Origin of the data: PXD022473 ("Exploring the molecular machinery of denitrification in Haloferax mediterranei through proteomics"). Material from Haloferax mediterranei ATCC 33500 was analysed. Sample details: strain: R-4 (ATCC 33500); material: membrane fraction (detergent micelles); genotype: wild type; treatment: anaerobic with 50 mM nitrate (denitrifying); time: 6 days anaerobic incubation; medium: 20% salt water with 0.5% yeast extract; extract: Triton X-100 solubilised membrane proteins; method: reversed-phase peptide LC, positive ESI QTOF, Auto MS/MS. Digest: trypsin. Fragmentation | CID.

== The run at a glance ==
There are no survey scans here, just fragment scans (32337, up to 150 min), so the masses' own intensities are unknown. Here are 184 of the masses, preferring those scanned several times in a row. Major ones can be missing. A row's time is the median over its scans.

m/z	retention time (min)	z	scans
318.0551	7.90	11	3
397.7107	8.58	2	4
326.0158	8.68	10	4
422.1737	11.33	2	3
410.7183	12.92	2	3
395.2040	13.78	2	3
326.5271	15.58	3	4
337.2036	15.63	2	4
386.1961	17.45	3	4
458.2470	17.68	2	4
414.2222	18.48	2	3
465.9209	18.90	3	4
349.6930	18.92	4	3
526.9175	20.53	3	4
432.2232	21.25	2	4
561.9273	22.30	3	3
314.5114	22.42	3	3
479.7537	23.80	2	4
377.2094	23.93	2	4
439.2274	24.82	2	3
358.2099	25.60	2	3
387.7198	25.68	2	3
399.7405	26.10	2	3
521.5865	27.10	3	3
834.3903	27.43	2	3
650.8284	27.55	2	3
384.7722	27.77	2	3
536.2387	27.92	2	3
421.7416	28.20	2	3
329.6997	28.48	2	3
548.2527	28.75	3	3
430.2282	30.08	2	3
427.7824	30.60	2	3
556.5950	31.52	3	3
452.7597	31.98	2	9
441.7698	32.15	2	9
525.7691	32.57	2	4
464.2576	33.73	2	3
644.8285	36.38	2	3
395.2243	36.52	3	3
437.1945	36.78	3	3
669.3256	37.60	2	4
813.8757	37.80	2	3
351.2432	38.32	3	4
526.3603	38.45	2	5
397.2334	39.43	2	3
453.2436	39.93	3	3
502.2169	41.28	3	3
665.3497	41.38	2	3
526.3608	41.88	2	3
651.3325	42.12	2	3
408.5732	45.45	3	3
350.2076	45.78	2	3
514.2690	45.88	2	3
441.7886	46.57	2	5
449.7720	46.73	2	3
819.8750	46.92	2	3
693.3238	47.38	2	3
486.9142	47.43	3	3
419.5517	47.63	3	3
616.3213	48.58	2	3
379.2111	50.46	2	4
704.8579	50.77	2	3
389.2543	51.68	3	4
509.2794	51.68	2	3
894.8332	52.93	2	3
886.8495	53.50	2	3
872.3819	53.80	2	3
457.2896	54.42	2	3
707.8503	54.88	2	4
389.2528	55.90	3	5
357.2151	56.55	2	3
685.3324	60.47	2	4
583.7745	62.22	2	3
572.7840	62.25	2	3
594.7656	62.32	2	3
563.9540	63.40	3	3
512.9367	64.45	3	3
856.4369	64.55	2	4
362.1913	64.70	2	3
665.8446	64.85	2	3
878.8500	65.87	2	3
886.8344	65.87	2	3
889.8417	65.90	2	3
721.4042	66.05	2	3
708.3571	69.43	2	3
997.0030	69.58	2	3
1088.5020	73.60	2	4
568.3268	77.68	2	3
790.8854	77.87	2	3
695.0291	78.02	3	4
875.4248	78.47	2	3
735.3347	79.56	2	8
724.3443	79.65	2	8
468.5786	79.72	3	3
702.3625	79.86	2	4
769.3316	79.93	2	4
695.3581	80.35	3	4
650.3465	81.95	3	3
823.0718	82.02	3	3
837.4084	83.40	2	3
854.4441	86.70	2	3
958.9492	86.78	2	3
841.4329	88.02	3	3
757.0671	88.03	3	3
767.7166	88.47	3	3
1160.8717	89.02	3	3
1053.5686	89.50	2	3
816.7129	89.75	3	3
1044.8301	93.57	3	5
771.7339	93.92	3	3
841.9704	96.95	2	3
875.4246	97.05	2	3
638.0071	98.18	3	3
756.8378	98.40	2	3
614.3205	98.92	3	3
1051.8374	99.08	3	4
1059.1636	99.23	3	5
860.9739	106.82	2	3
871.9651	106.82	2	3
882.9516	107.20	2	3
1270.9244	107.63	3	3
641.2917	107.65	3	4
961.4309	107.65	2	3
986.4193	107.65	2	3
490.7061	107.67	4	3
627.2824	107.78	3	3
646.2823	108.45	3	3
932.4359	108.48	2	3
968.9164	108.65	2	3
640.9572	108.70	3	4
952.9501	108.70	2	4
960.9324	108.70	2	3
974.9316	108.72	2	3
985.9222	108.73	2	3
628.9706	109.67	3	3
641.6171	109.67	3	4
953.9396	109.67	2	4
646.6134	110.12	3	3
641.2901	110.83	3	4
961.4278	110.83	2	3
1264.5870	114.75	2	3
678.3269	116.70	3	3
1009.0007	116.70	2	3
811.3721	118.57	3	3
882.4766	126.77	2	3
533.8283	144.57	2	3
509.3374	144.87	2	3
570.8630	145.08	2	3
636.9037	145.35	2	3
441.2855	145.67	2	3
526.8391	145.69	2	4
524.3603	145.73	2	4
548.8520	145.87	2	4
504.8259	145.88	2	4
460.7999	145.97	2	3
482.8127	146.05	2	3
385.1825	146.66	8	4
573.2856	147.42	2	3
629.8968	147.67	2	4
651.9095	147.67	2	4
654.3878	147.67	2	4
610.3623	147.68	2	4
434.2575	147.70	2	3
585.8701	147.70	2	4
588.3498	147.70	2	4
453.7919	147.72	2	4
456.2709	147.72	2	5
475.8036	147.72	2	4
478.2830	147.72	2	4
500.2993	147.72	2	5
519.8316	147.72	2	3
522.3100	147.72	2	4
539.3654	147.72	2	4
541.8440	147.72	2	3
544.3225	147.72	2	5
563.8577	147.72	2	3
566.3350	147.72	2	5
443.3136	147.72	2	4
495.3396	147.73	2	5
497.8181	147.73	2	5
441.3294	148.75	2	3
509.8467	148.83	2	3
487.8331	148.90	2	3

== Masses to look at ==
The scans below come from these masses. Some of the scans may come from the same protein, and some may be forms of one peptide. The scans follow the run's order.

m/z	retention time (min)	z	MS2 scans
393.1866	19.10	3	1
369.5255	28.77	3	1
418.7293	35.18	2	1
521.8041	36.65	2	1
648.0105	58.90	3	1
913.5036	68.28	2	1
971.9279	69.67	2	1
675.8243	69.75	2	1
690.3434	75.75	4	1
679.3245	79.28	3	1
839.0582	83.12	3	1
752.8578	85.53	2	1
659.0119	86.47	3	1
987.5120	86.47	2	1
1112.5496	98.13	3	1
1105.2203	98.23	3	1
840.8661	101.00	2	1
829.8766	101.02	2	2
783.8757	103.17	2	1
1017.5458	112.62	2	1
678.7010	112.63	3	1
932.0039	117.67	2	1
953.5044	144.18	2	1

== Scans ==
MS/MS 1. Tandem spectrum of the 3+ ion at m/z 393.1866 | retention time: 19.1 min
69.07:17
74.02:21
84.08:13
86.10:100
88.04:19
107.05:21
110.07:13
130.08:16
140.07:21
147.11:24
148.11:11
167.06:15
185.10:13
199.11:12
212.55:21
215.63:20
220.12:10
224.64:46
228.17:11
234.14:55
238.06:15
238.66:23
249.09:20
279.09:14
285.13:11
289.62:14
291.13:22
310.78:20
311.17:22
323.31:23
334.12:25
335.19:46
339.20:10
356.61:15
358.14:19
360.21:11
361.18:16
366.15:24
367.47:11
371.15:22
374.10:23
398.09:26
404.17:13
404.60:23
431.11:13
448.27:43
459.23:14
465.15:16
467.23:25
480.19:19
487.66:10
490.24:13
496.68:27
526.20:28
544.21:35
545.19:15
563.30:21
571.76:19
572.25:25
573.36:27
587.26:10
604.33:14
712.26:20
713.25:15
Best candidate: QHYDADLTSK
Estimated confidence: 0.99
Protein: Probable urocanate hydratase (hutU, I3RB40)
Fragment matches:
147.11	y1
234.14	y2
335.19	y3
448.27	y4
224.64	y4(2+)
563.30	y5
544.21	b4
130.08	y1-NH3
215.63	y4-H2O(2+)
249.09	b2-NH3
526.20	b4-H2O
712.26	b6-H2O
713.25	b6-NH3
84.08	imm K-NH3
86.10	imm L/I
110.07	imm H

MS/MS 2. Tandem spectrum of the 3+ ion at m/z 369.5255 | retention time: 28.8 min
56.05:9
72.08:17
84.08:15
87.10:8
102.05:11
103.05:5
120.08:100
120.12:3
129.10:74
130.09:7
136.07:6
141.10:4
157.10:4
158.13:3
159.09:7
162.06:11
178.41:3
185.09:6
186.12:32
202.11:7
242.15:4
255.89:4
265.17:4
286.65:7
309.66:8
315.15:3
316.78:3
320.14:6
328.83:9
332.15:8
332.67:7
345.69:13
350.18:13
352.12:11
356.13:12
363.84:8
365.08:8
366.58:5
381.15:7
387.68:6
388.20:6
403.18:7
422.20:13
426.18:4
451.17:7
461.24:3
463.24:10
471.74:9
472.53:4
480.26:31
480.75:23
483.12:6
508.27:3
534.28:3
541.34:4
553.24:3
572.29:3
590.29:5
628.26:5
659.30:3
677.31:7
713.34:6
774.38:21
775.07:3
Best candidate: FGKPSEQWK
Estimated confidence: 0.98
Protein: Probable urocanate hydratase (hutU, I3RB40)
Fragment matches:
590.29	y4
677.31	y5
480.26	y8(2+)
774.38	b7
129.10	y1-H2O
572.29	y4-H2O
286.65	y4-H2O(2+)
659.30	y5-H2O
471.74	y8-NH3(2+)
315.15	b6-NH3(2+)
363.84	precursor-NH3(3+)
84.08	imm K-NH3
102.05	imm E
120.08	imm F
159.09	imm W

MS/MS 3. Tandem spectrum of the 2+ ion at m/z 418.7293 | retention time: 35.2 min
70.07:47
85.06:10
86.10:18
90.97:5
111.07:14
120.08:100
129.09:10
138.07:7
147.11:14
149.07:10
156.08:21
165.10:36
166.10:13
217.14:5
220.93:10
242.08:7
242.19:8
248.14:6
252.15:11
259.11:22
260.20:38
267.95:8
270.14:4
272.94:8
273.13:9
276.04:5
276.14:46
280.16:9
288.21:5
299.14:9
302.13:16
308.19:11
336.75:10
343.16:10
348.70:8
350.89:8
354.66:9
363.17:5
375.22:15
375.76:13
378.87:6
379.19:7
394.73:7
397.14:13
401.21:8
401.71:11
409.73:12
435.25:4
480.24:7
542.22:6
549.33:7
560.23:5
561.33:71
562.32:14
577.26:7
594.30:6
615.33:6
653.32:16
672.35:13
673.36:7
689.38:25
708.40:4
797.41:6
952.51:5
Best candidate: FQSVDIK
Estimated confidence: 0.99
Protein: Arylsulfatase (aslA, I3R4Y1)
Fragment matches:
147.11	y1
260.20	y2
375.22	y3
561.33	y5
689.38	y6
276.14	b2
363.17	b3
577.26	b5
242.19	y2-H2O
672.35	y6-NH3
259.11	b2-NH3
560.23	b5-NH3
248.14	a2
409.73	precursor-H2O(2+)
302.13	SVD internal
86.10	imm L/I
120.08	imm F

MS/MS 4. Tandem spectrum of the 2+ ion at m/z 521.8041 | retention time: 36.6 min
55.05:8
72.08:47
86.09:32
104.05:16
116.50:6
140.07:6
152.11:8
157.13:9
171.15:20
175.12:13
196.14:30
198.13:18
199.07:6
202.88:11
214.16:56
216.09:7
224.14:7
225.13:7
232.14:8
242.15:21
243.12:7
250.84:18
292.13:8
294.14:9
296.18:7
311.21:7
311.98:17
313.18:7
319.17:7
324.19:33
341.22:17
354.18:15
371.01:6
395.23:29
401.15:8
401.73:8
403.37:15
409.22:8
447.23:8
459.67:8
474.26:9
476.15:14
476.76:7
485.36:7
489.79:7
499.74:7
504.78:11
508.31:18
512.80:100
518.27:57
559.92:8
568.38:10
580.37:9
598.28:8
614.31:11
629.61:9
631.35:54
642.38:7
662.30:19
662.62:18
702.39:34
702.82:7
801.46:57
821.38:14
Best candidate: QIVALAQSGR
Estimated confidence: 0.99
Protein: DNA-binding protein HFX_1940 (HFX_1940, I3R5X6)
Fragment matches:
175.12	y1
232.14	y2
319.17	y3
447.23	y4
518.27	y5
631.35	y6
702.39	y7
801.46	y8
242.15	b2
341.22	b3
614.31	y6-NH3
224.14	b2-H2O
324.19	b3-NH3
395.23	b4-NH3
508.31	b5-NH3
214.16	a2
512.80	precursor-H2O(2+)
72.08	imm V
86.09	imm L/I

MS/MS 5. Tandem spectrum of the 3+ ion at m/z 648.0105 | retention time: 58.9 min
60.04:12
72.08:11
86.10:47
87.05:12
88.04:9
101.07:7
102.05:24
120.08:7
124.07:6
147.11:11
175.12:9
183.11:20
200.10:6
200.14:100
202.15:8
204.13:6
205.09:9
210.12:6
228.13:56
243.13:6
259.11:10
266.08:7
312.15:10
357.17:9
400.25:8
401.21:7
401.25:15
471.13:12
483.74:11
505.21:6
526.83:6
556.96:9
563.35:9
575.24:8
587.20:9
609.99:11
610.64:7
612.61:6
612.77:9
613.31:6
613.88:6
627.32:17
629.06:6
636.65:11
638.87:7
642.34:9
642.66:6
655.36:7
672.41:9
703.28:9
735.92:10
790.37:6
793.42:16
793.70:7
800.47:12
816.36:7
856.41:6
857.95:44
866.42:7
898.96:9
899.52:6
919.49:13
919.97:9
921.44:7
Best candidate: NLEDDETLLVQSGKPVGK
Estimated confidence: 0.99
Protein: Probable urocanate hydratase (hutU, I3RB40)
Fragment matches:
147.11	y1
204.13	y2
672.41	y7
800.47	y8
899.52	y9
563.35	y11(2+)
613.88	y12(2+)
735.92	y14(2+)
793.42	y15(2+)
857.95	y16(2+)
609.99	y17(3+)
228.13	b2
357.17	b3
210.12	b2-H2O
87.05	a1
200.14	a2
642.34	precursor-NH3(3+)
243.13	LE internal
60.04	imm S
72.08	imm V
86.10	imm L/I
88.04	imm D
101.07	imm Q
102.05	imm E

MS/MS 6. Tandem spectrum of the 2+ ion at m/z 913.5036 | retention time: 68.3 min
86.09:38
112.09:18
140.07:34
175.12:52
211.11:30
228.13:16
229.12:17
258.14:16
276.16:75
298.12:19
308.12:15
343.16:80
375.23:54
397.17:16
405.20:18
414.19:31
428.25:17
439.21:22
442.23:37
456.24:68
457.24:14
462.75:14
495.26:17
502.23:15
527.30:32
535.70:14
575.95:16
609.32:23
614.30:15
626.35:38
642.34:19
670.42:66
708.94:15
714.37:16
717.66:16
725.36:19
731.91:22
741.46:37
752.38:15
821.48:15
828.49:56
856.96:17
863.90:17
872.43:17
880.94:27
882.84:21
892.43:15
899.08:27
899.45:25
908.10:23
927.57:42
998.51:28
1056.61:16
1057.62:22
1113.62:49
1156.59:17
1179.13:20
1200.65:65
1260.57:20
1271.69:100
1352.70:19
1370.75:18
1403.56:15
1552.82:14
Best candidate: INDLVASGEVSAPVVVTR
Estimated confidence: 0.99
Protein: Probable urocanate hydratase (hutU, I3RB40)
Fragment matches:
175.12	y1
276.16	y2
375.23	y3
670.42	y6
741.46	y7
828.49	y8
927.57	y9
1056.61	y10
1113.62	y11
1200.65	y12
1271.69	y13
1370.75	y14
856.96	y17(2+)
228.13	b2
343.16	b3
456.24	b4
626.35	b6
899.45	b9
998.51	b10
1156.59	b12
1352.70	b14
211.11	b2-NH3
439.21	b4-NH3
609.32	b6-NH3
752.38	b8-H2O
428.25	a4
229.12	DL internal
442.23	NDLV internal
86.09	imm L/I
112.09	imm R-NH3

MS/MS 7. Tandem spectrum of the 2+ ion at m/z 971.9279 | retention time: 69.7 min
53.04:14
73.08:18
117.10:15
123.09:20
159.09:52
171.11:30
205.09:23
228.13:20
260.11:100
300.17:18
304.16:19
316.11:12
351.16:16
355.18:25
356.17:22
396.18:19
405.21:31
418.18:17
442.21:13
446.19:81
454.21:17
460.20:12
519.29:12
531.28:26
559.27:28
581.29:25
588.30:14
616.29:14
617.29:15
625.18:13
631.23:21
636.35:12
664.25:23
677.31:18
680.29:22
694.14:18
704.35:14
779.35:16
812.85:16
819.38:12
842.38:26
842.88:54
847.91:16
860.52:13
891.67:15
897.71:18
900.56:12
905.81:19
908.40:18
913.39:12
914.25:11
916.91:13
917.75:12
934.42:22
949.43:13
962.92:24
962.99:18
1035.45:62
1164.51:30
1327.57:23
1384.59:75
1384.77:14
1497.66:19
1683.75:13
Best candidate: VC(cam)WLGYETDDEGITER
Estimated confidence: 0.99
Protein: Probable urocanate hydratase (hutU, I3RB40)
Fragment matches:
304.16	y2
405.21	y3
704.35	y6
819.38	y7
934.42	y8
1035.45	y9
1164.51	y10
1327.57	y11
1384.59	y12
1497.66	y13
1683.75	y14
842.38	y14(2+)
260.11	b2
446.19	b3
559.27	b4
616.29	b5
779.35	b6
908.40	b7
913.39	y15-H2O(2+)
418.18	a3
531.28	a4
588.30	a5
962.92	precursor-H2O(2+)
300.17	WL internal
460.20	C(cam)WL internal
159.09	imm W

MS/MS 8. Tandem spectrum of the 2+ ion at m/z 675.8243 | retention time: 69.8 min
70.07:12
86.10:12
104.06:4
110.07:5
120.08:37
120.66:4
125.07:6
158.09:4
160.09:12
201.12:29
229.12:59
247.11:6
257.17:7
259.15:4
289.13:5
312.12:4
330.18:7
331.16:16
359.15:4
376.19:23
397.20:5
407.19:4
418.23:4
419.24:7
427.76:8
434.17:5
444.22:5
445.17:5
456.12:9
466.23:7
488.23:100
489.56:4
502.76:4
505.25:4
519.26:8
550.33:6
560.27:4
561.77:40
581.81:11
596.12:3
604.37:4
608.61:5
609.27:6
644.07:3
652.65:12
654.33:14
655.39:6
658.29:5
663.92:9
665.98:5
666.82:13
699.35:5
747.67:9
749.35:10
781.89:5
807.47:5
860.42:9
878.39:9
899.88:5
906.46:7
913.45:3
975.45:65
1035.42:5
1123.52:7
Best candidate: DLFPENESLMR
Estimated confidence: 0.99
Protein: Probable urocanate hydratase (hutU, I3RB40)
Fragment matches:
419.24	y3
749.35	y6
878.39	y7
975.45	y8
488.23	y8(2+)
561.77	y9(2+)
229.12	b2
376.19	b3
158.09	y1-NH3
289.13	y2-NH3
201.12	a2
666.82	precursor-H2O(2+)
70.07	imm P
86.10	imm L/I
120.08	imm F

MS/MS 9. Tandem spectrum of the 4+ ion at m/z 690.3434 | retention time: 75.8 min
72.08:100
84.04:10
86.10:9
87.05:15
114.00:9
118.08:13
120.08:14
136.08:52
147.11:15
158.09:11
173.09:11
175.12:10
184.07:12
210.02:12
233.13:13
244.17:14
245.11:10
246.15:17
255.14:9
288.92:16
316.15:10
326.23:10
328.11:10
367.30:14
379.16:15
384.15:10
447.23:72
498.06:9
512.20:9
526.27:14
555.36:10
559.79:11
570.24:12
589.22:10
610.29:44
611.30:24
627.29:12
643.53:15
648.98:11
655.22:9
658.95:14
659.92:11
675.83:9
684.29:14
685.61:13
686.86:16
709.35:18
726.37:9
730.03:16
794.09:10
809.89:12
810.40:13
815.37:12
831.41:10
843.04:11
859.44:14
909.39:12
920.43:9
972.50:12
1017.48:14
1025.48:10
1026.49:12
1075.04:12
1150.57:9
Best candidate: MLNNNLDPEVAERPEDLVVYGGTGR
Estimated confidence: 0.90
Protein: Probable urocanate hydratase (hutU, I3RB40)
Fragment matches:
175.12	y1
447.23	y5
610.29	y6
709.35	y7
859.44	y16(2+)
972.50	y18(2+)
815.37	b7
1025.48	b18(2+)
1075.04	b19(2+)
158.09	y1-NH3
570.24	b5-NH3
72.08	imm V
86.10	imm L/I
87.05	imm N
136.08	imm Y

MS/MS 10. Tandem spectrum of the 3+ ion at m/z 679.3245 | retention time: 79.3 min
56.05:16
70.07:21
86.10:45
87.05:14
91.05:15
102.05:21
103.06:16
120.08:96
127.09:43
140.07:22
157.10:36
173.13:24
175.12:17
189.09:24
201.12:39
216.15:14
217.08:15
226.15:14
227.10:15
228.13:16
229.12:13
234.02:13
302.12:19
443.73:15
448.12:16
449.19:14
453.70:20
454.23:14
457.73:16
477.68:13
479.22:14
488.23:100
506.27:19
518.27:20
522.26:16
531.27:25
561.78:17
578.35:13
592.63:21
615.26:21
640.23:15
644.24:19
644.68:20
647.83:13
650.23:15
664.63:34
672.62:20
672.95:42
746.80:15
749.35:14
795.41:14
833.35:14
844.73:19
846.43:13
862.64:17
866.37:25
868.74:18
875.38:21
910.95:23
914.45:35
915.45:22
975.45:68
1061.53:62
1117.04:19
Relative to scan 8, this peptide measures about 685.32 Da heavier. Shared peaks include scan 8's y6, y8 and y8(2+). Shifted by that mass: that scan's b2 to 914.45 (b8 here), b3 to 1061.53 (b9 here).
Best candidate: TDEAIRDLFPENESLMR
Estimated confidence: 0.90
Protein: Probable urocanate hydratase (hutU, I3RB40)
Fragment matches:
175.12	y1
506.27	y4
749.35	y6
975.45	y8
488.23	y8(2+)
217.08	b2
914.45	b8
457.73	b8(2+)
1061.53	b9
531.27	b9(2+)
479.22	y8-H2O(2+)
522.26	b9-H2O(2+)
189.09	a2
70.07	imm P
86.10	imm L/I
87.05	imm N
102.05	imm E
120.08	imm F

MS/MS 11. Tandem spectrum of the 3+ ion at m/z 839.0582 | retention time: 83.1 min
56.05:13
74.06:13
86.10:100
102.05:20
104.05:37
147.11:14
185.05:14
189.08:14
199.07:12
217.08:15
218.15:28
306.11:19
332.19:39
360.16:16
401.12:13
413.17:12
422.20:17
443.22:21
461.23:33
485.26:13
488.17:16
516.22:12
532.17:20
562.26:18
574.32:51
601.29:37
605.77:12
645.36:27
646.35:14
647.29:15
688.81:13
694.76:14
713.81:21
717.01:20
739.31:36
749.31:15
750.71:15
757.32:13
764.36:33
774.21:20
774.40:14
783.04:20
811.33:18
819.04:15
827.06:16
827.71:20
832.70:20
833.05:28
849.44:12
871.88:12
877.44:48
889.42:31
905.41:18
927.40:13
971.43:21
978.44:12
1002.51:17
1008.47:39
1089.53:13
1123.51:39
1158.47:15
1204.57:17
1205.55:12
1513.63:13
Best candidate: RVETDYLMDSTDSLDEALENAK
Estimated confidence: 0.99
Protein: Probable urocanate hydratase (hutU, I3RB40)
Fragment matches:
147.11	y1
74.06	y1(2+)
218.15	y2
332.19	y3
461.23	y4
574.32	y5
645.36	y6
774.40	y7
889.42	y8
1002.51	y9
1089.53	y10
1204.57	y11
601.29	b5
764.36	b6
877.44	b7
1008.47	b8
1123.51	b9
562.26	b9(2+)
605.77	b10(2+)
713.81	b12(2+)
1513.63	b13
757.32	b13(2+)
971.43	b17(2+)
443.22	y4-H2O
647.29	b11-H2O(2+)
927.40	b16-NH3(2+)
849.44	a7
833.05	precursor-H2O(3+)
189.08	ST internal
199.07	TD-H2O internal
217.08	TD internal
360.16	LMD internal
86.10	imm L/I
102.05	imm E
104.05	imm M

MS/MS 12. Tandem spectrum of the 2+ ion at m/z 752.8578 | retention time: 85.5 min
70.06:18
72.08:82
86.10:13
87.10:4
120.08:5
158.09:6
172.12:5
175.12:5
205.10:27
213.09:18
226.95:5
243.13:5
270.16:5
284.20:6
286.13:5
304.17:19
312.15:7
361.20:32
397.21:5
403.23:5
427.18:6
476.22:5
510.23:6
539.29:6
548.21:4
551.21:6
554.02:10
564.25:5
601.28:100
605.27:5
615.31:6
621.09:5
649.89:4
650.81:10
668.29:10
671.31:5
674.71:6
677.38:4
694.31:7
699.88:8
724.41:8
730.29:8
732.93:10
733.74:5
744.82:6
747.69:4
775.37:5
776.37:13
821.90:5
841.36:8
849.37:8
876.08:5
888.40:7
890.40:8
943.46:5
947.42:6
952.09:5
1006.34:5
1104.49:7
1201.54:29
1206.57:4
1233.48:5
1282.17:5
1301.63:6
Best candidate: FGVPDVDGLEDWR
Estimated confidence: 0.99
Protein: Arylsulfatase (aslA, I3R4Y1)
Fragment matches:
175.12	y1
361.20	y2
476.22	y3
605.27	y4
775.37	y6
890.40	y7
1104.49	y9
1201.54	y10
601.28	y10(2+)
650.81	y11(2+)
205.10	b2
304.17	b3
615.31	b6
158.09	y1-NH3
213.09	PD internal
243.13	LE internal
427.18	PDVD internal
70.06	imm P
72.08	imm V
86.10	imm L/I
120.08	imm F

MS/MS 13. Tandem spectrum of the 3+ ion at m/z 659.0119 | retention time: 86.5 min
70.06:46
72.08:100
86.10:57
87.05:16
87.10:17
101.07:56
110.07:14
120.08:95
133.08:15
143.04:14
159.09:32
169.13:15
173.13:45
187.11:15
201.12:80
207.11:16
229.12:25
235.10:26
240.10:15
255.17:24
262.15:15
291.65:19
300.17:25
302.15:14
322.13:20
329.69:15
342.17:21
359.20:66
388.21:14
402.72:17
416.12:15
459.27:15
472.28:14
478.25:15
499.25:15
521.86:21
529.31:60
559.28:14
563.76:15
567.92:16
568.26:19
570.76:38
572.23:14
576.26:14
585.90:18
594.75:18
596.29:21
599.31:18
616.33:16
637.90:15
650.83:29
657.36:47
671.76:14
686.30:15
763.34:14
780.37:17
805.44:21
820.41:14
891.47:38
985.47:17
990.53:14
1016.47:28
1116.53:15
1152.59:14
Best candidate: WIDLAQEQVSFQGLPSR with an M+1 precursor
Estimated confidence: 0.98
Protein: Probable urocanate hydratase (hutU, I3RB40)
Fragment matches:
262.15	y2
359.20	y3
472.28	y4
529.31	y5
657.36	y6
402.72	y7(2+)
891.47	y8
990.53	y9
300.17	b2
599.31	b5
342.17	y3-NH3
1152.59	b10-H2O
187.11	VS internal
207.11	SF-CO internal
235.10	SF internal
70.06	imm P
72.08	imm V
86.10	imm L/I
101.07	imm Q
120.08	imm F
159.09	imm W

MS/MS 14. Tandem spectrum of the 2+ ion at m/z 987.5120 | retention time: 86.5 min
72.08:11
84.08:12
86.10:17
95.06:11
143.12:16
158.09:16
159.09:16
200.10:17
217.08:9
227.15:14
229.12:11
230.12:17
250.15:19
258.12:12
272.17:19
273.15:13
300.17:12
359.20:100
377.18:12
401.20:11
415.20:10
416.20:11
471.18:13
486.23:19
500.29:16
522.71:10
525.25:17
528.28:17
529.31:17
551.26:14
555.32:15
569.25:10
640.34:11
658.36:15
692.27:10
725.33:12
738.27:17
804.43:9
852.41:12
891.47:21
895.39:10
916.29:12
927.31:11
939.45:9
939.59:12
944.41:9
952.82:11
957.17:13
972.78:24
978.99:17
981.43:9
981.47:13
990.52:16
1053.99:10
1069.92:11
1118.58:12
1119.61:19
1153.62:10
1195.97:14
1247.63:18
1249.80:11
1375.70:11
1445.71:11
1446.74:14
Best candidate: WIDLAQEQVSFQGLPSR
Estimated confidence: 0.99
Protein: Probable urocanate hydratase (hutU, I3RB40)
Fragment matches:
359.20	y3
529.31	y5
804.43	y7
891.47	y8
990.52	y9
1118.58	y10
1247.63	y11
1375.70	y12
1446.74	y13
300.17	b2
415.20	b3
528.28	b4
1445.71	b12
158.09	y1-NH3
640.34	y6-NH3
272.17	a2
500.29	a4
978.99	precursor-NH3(2+)
72.08	imm V
86.10	imm L/I
159.09	imm W

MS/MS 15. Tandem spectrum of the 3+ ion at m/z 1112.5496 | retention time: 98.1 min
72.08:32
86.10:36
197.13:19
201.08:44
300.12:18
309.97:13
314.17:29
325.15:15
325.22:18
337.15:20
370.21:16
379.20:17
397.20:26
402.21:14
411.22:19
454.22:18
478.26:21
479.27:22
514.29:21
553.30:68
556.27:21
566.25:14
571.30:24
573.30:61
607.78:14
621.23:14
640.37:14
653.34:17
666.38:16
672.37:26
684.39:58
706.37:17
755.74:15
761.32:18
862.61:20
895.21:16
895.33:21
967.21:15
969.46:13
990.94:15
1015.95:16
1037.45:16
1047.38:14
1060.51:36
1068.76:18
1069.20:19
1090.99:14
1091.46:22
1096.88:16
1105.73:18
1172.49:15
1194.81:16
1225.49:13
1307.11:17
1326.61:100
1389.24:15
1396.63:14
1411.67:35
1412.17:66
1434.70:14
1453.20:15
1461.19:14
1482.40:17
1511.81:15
Best candidate: EAITVGIPVIAMC(cam)DSNNQTSNVDLVVPTNNK, carrying a sodium ion in place of a proton (+21.982 Da) at an undetermined site
Estimated confidence: 0.40
Protein: Small ribosomal subunit protein uS2 (rps2P, I3R899), if the peptide is right
Fragment matches:
573.30	y5
672.37	y6
990.94	y18(2+)
1326.61	y24(2+)
1411.67	y26(2+)
1461.19	y27(2+)
201.08	b2
314.17	b3
514.29	b5
571.30	b6
684.39	b7
556.27	y5-NH3
397.20	b4-H2O
553.30	b6-H2O
666.38	b7-H2O
197.13	PV internal
72.08	imm V
86.10	imm L/I
1412.17	y26(2+) isotope

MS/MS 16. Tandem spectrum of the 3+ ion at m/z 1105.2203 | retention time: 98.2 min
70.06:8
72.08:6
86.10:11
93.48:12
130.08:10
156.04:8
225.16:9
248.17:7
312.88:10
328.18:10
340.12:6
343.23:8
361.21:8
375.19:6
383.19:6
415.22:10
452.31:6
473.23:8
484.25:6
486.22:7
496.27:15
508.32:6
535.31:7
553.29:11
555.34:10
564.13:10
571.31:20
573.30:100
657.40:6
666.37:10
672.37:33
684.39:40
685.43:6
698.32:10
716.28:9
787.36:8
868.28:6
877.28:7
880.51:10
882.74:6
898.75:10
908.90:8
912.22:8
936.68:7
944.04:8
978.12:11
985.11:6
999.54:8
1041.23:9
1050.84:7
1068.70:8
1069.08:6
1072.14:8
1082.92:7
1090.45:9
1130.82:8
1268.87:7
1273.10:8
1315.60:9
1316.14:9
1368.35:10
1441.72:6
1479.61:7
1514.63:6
Best candidate: EAITVGIPVIAMC(cam)DSNNQTSNVDLVVPTNNK
Estimated confidence: 0.60
Protein: Small ribosomal subunit protein uS2 (rps2P, I3R899), if the peptide is right
Fragment matches:
573.30	y5
672.37	y6
999.54	y9
415.22	b4
571.31	b6
684.39	b7
880.51	b9
130.08	y1-NH3
1441.72	y27-NH3(2+)
496.27	b5-H2O
553.29	b6-H2O
328.18	VDL internal
70.06	imm P
72.08	imm V
86.10	imm L/I

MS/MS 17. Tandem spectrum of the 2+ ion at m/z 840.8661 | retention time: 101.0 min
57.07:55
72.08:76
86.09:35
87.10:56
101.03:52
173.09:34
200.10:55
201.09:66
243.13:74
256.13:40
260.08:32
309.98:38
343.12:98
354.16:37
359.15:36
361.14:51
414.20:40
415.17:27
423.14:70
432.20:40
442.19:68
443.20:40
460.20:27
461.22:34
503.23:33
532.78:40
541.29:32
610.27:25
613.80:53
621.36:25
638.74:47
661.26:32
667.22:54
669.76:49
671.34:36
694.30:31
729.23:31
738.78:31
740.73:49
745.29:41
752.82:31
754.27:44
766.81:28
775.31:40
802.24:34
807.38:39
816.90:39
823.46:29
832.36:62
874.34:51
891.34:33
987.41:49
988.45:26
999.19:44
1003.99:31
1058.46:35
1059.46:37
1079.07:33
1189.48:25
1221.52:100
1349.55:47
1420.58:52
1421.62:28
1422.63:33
Best candidate: GSDTVYALEDFEAEL, carrying a sodium ion in place of a proton (+21.982 Da) at an undetermined site
Estimated confidence: 0.90
Protein: Small ribosomal subunit protein uS2 (rps2P, I3R899)
Fragment matches:
461.22	y4
745.29	y6
874.34	y7
987.41	y8
1058.46	y9
1221.52	y10
361.14	b4
460.20	b5
694.30	b7
807.38	b8
1349.55	b12
1420.58	b13
243.13	y2-H2O
443.20	y4-H2O
343.12	b4-H2O
442.19	b5-H2O
832.36	precursor-NH3(2+)
72.08	imm V
86.09	imm L/I
1059.46	y9 isotope

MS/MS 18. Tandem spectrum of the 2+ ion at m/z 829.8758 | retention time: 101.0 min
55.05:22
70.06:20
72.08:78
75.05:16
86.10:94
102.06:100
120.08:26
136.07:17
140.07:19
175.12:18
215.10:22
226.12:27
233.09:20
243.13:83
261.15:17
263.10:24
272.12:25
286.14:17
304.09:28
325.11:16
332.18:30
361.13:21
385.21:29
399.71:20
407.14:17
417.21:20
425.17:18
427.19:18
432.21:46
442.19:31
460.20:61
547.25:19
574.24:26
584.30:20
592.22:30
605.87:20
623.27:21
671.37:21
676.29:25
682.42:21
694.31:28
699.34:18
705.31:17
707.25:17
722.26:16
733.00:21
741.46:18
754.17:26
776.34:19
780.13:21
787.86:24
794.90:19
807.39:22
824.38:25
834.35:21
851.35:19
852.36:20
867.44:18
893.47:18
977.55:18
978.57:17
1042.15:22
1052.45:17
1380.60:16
Against scan 17, the neutral mass is about 21.98 Da lighter. Shared peaks include scan 17's b4, b5, b7 and b8. Shifted by that mass: that scan's y7 to 852.36.
Best candidate: GSDTVYALEDFEAEL
Estimated confidence: 0.99
Protein: Small ribosomal subunit protein uS2 (rps2P, I3R899)
Fragment matches:
261.15	y2
332.18	y3
852.36	y7
361.13	b4
460.20	b5
623.27	b6
694.31	b7
807.39	b8
243.13	y2-H2O
705.31	y6-H2O
834.35	y7-H2O
442.19	b5-H2O
676.29	b7-H2O
1380.60	b13-H2O
72.08	imm V
86.10	imm L/I
102.06	imm E
120.08	imm F
136.07	imm Y

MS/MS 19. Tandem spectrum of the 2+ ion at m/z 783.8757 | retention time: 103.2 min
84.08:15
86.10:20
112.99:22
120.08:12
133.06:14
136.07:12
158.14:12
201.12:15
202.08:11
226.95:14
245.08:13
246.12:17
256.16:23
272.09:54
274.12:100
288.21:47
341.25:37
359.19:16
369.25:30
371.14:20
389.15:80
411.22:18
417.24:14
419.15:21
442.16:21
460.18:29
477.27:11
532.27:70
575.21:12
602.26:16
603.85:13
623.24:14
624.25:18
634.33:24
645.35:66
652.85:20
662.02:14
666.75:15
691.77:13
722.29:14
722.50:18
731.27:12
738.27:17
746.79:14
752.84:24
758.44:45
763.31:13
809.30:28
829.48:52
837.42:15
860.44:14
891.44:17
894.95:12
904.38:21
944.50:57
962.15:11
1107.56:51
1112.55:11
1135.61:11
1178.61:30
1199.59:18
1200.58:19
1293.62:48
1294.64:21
Best candidate: SWDAYDAILDELR
Estimated confidence: 0.99
Protein: Probable urocanate hydratase (hutU, I3RB40)
Fragment matches:
288.21	y2
417.24	y3
532.27	y4
645.35	y5
758.44	y6
829.48	y7
944.50	y8
1107.56	y9
1178.61	y10
1293.62	y11
274.12	b2
389.15	b3
460.18	b4
623.24	b5
738.27	b6
809.30	b7
371.14	b3-H2O
904.38	b8-H2O
246.12	a2
245.08	DE internal
86.10	imm L/I
136.07	imm Y

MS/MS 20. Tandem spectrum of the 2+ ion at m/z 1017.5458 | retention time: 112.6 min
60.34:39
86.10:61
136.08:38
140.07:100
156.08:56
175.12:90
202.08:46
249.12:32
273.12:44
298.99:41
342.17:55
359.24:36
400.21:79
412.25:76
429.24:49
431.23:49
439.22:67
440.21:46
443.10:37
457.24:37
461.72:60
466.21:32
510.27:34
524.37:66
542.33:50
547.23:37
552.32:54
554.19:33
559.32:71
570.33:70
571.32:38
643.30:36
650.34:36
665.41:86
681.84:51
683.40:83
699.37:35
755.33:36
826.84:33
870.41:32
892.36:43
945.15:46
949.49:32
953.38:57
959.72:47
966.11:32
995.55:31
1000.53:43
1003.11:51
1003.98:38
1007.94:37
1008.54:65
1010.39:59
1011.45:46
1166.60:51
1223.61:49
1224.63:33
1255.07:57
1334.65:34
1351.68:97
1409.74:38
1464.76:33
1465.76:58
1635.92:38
Best candidate: IGTQGIIQGTYETLAELAR
Estimated confidence: 0.99
Protein: Probable urocanate hydratase (hutU, I3RB40)
Fragment matches:
175.12	y1
359.24	y3
559.32	y5
1166.60	y10
1223.61	y11
1351.68	y12
1464.76	y13
400.21	b4
457.24	b5
570.33	b6
683.40	b7
1334.65	y12-NH3
439.22	b5-H2O
440.21	b5-NH3
552.32	b6-H2O
542.33	a6
1008.54	precursor-H2O(2+)
412.25	QGII internal
86.10	imm L/I
136.08	imm Y

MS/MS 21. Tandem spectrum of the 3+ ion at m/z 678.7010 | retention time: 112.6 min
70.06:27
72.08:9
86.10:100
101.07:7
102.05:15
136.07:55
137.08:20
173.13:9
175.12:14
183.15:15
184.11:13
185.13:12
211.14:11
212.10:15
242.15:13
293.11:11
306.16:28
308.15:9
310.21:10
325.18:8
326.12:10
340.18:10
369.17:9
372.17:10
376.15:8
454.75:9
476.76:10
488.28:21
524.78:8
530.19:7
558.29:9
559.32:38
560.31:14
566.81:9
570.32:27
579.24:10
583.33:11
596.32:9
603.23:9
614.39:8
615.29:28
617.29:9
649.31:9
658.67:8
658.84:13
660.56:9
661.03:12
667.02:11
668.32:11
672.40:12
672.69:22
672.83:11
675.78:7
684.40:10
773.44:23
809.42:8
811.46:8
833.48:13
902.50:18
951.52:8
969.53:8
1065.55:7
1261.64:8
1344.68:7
Same neutral mass as scan 20, at another charge and at about the same time. The peaks in common include scan 20's b6, y1 and y5.
Best candidate: IGTQGIIQGTYETLAELAR
Estimated confidence: 0.99
Protein: Probable urocanate hydratase (hutU, I3RB40)
Fragment matches:
175.12	y1
488.28	y4
559.32	y5
672.40	y6
773.44	y7
902.50	y8
1065.55	y9
570.32	b6
811.46	b8
969.53	b10
1261.64	b12
809.42	y15-NH3(2+)
951.52	b10-H2O
1344.68	b13-H2O
672.69	precursor-H2O(3+)
185.13	LA internal
242.15	IQ internal
293.11	YE internal
86.10	imm L/I
101.07	imm Q
136.07	imm Y

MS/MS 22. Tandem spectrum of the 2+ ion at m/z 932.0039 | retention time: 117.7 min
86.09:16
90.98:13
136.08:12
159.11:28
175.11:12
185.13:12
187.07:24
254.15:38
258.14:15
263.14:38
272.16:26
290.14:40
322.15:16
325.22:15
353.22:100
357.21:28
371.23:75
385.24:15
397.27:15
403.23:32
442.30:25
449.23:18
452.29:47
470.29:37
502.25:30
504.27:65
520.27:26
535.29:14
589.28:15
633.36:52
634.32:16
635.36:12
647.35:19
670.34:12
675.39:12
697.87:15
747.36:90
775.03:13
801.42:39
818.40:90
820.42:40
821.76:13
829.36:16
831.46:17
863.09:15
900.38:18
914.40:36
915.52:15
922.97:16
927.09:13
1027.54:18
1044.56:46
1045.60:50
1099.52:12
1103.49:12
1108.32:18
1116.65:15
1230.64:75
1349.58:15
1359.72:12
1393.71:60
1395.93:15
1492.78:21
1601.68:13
Best candidate: ALSVVYWLLANETLDR
Estimated confidence: 0.99
Protein: Small ribosomal subunit protein uS2 (rps2P, I3R899)
Fragment matches:
290.14	y2
403.23	y3
504.27	y4
747.36	y6
818.40	y7
1044.56	y9
1230.64	y10
1393.71	y11
1492.78	y12
185.13	b2
272.16	b3
371.23	b4
470.29	b5
633.36	b6
1045.60	b9
1116.65	b10
1359.72	b12
1027.54	y9-NH3
254.15	b3-H2O
353.22	b4-H2O
452.29	b5-H2O
801.42	b7-H2O
442.30	a5
86.09	imm L/I
136.08	imm Y

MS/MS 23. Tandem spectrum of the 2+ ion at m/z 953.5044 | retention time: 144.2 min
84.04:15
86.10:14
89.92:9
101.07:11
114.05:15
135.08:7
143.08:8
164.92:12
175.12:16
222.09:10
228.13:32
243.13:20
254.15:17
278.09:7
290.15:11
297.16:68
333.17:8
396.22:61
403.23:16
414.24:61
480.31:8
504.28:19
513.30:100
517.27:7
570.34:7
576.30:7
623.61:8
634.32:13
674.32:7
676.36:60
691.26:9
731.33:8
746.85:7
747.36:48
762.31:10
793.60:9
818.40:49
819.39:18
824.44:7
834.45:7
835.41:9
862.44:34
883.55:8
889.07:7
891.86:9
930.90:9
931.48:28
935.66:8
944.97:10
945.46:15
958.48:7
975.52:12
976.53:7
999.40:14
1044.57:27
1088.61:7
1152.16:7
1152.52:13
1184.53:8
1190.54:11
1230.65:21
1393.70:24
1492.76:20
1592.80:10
Compared with scan 22, this peptide measures about 43.00 Da heavier. The peaks in common include that scan's y3, y4, y6, y7, y9, y10, y11 and y12. Moved by the same mass: that scan's b2 to 228.13, b4 to 414.24, b5 to 513.30, b6 to 676.36, b9 to 1088.61.
Best candidate: (carb)-ALSVVYWLLANETLDR
Estimated confidence: 0.90
Protein: Small ribosomal subunit protein uS2 (rps2P, I3R899)
Fragment matches:
175.12	y1
290.15	y2
403.23	y3
504.28	y4
747.36	y6
818.40	y7
931.48	y8
1044.57	y9
1230.65	y10
1393.70	y11
1492.76	y12
228.13	b2
414.24	b4
513.30	b5
676.36	b6
862.44	b7
975.52	b8
1088.61	b9
297.16	b3-H2O
396.22	b4-H2O
834.45	a7
944.97	precursor-NH3(2+)
84.04	imm E-H2O
86.10	imm L/I

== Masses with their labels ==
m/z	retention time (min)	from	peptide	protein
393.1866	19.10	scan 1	QHYDADLTSK	hutU
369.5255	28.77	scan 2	FGKPSEQWK	hutU
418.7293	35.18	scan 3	FQSVDIK	aslA
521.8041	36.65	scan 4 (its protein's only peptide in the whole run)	QIVALAQSGR	DNA-binding protein HFX_1940 (I3R5X6) (rests on one peptide)
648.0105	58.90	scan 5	NLEDDETLLVQSGKPVGK	hutU
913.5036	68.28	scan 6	INDLVASGEVSAPVVVTR	hutU
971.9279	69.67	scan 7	VC(cam)WLGYETDDEGITER	hutU
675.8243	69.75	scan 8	DLFPENESLMR	hutU
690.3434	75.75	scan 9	MLNNNLDPEVAERPEDLVVYGGTGR	hutU
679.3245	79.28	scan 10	TDEAIRDLFPENESLMR	hutU
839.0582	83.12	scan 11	RVETDYLMDSTDSLDEALENAK	hutU
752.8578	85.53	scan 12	FGVPDVDGLEDWR	aslA
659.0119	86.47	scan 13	WIDLAQEQVSFQGLPSR with an M+1 precursor	hutU
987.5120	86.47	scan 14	WIDLAQEQVSFQGLPSR	hutU
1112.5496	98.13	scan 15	EAITVGIPVIAMC(cam)DSNNQTSNVDLVVPTNNK with a sodium ion in place of a proton (+21.982 Da) (unlocalised) (only a guess)	rps2P, if the peptide is right
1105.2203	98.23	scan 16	EAITVGIPVIAMC(cam)DSNNQTSNVDLVVPTNNK (uncertain)	rps2P, if the peptide is right
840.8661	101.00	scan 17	GSDTVYALEDFEAEL with a sodium ion in place of a proton (+21.982 Da); the site is not settled	rps2P
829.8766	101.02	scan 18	GSDTVYALEDFEAEL	rps2P
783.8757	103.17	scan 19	SWDAYDAILDELR	hutU
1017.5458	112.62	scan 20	IGTQGIIQGTYETLAELAR	hutU
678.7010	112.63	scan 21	IGTQGIIQGTYETLAELAR	hutU
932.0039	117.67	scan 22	ALSVVYWLLANETLDR	rps2P
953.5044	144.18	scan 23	(carb)-ALSVVYWLLANETLDR	rps2P

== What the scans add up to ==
- Scans 1, 2, 5, 6, 7, 8, 9, 10, 11, 13, 14, 19, 20 and 21: 12 peptides of Probable urocanate hydratase (hutU, I3RB40). These scans cover residues 13-21, 46-70, 74-104, 153-181, 219-240, 390-439 and 446-463 of its 585 residues.
- Scans 3 and 12: 2 peptides of Arylsulfatase (aslA, I3R4Y1). These scans cover residues 159-165 and 209-221 of its 449 residues.
- Scans 17, 18, 22 and 23: 2 peptides of Small ribosomal subunit protein uS2 (rps2P, I3R899). These scans cover residues 230-245 and 247-261 of its 261 residues. Scans 15 and 16 may belong here too.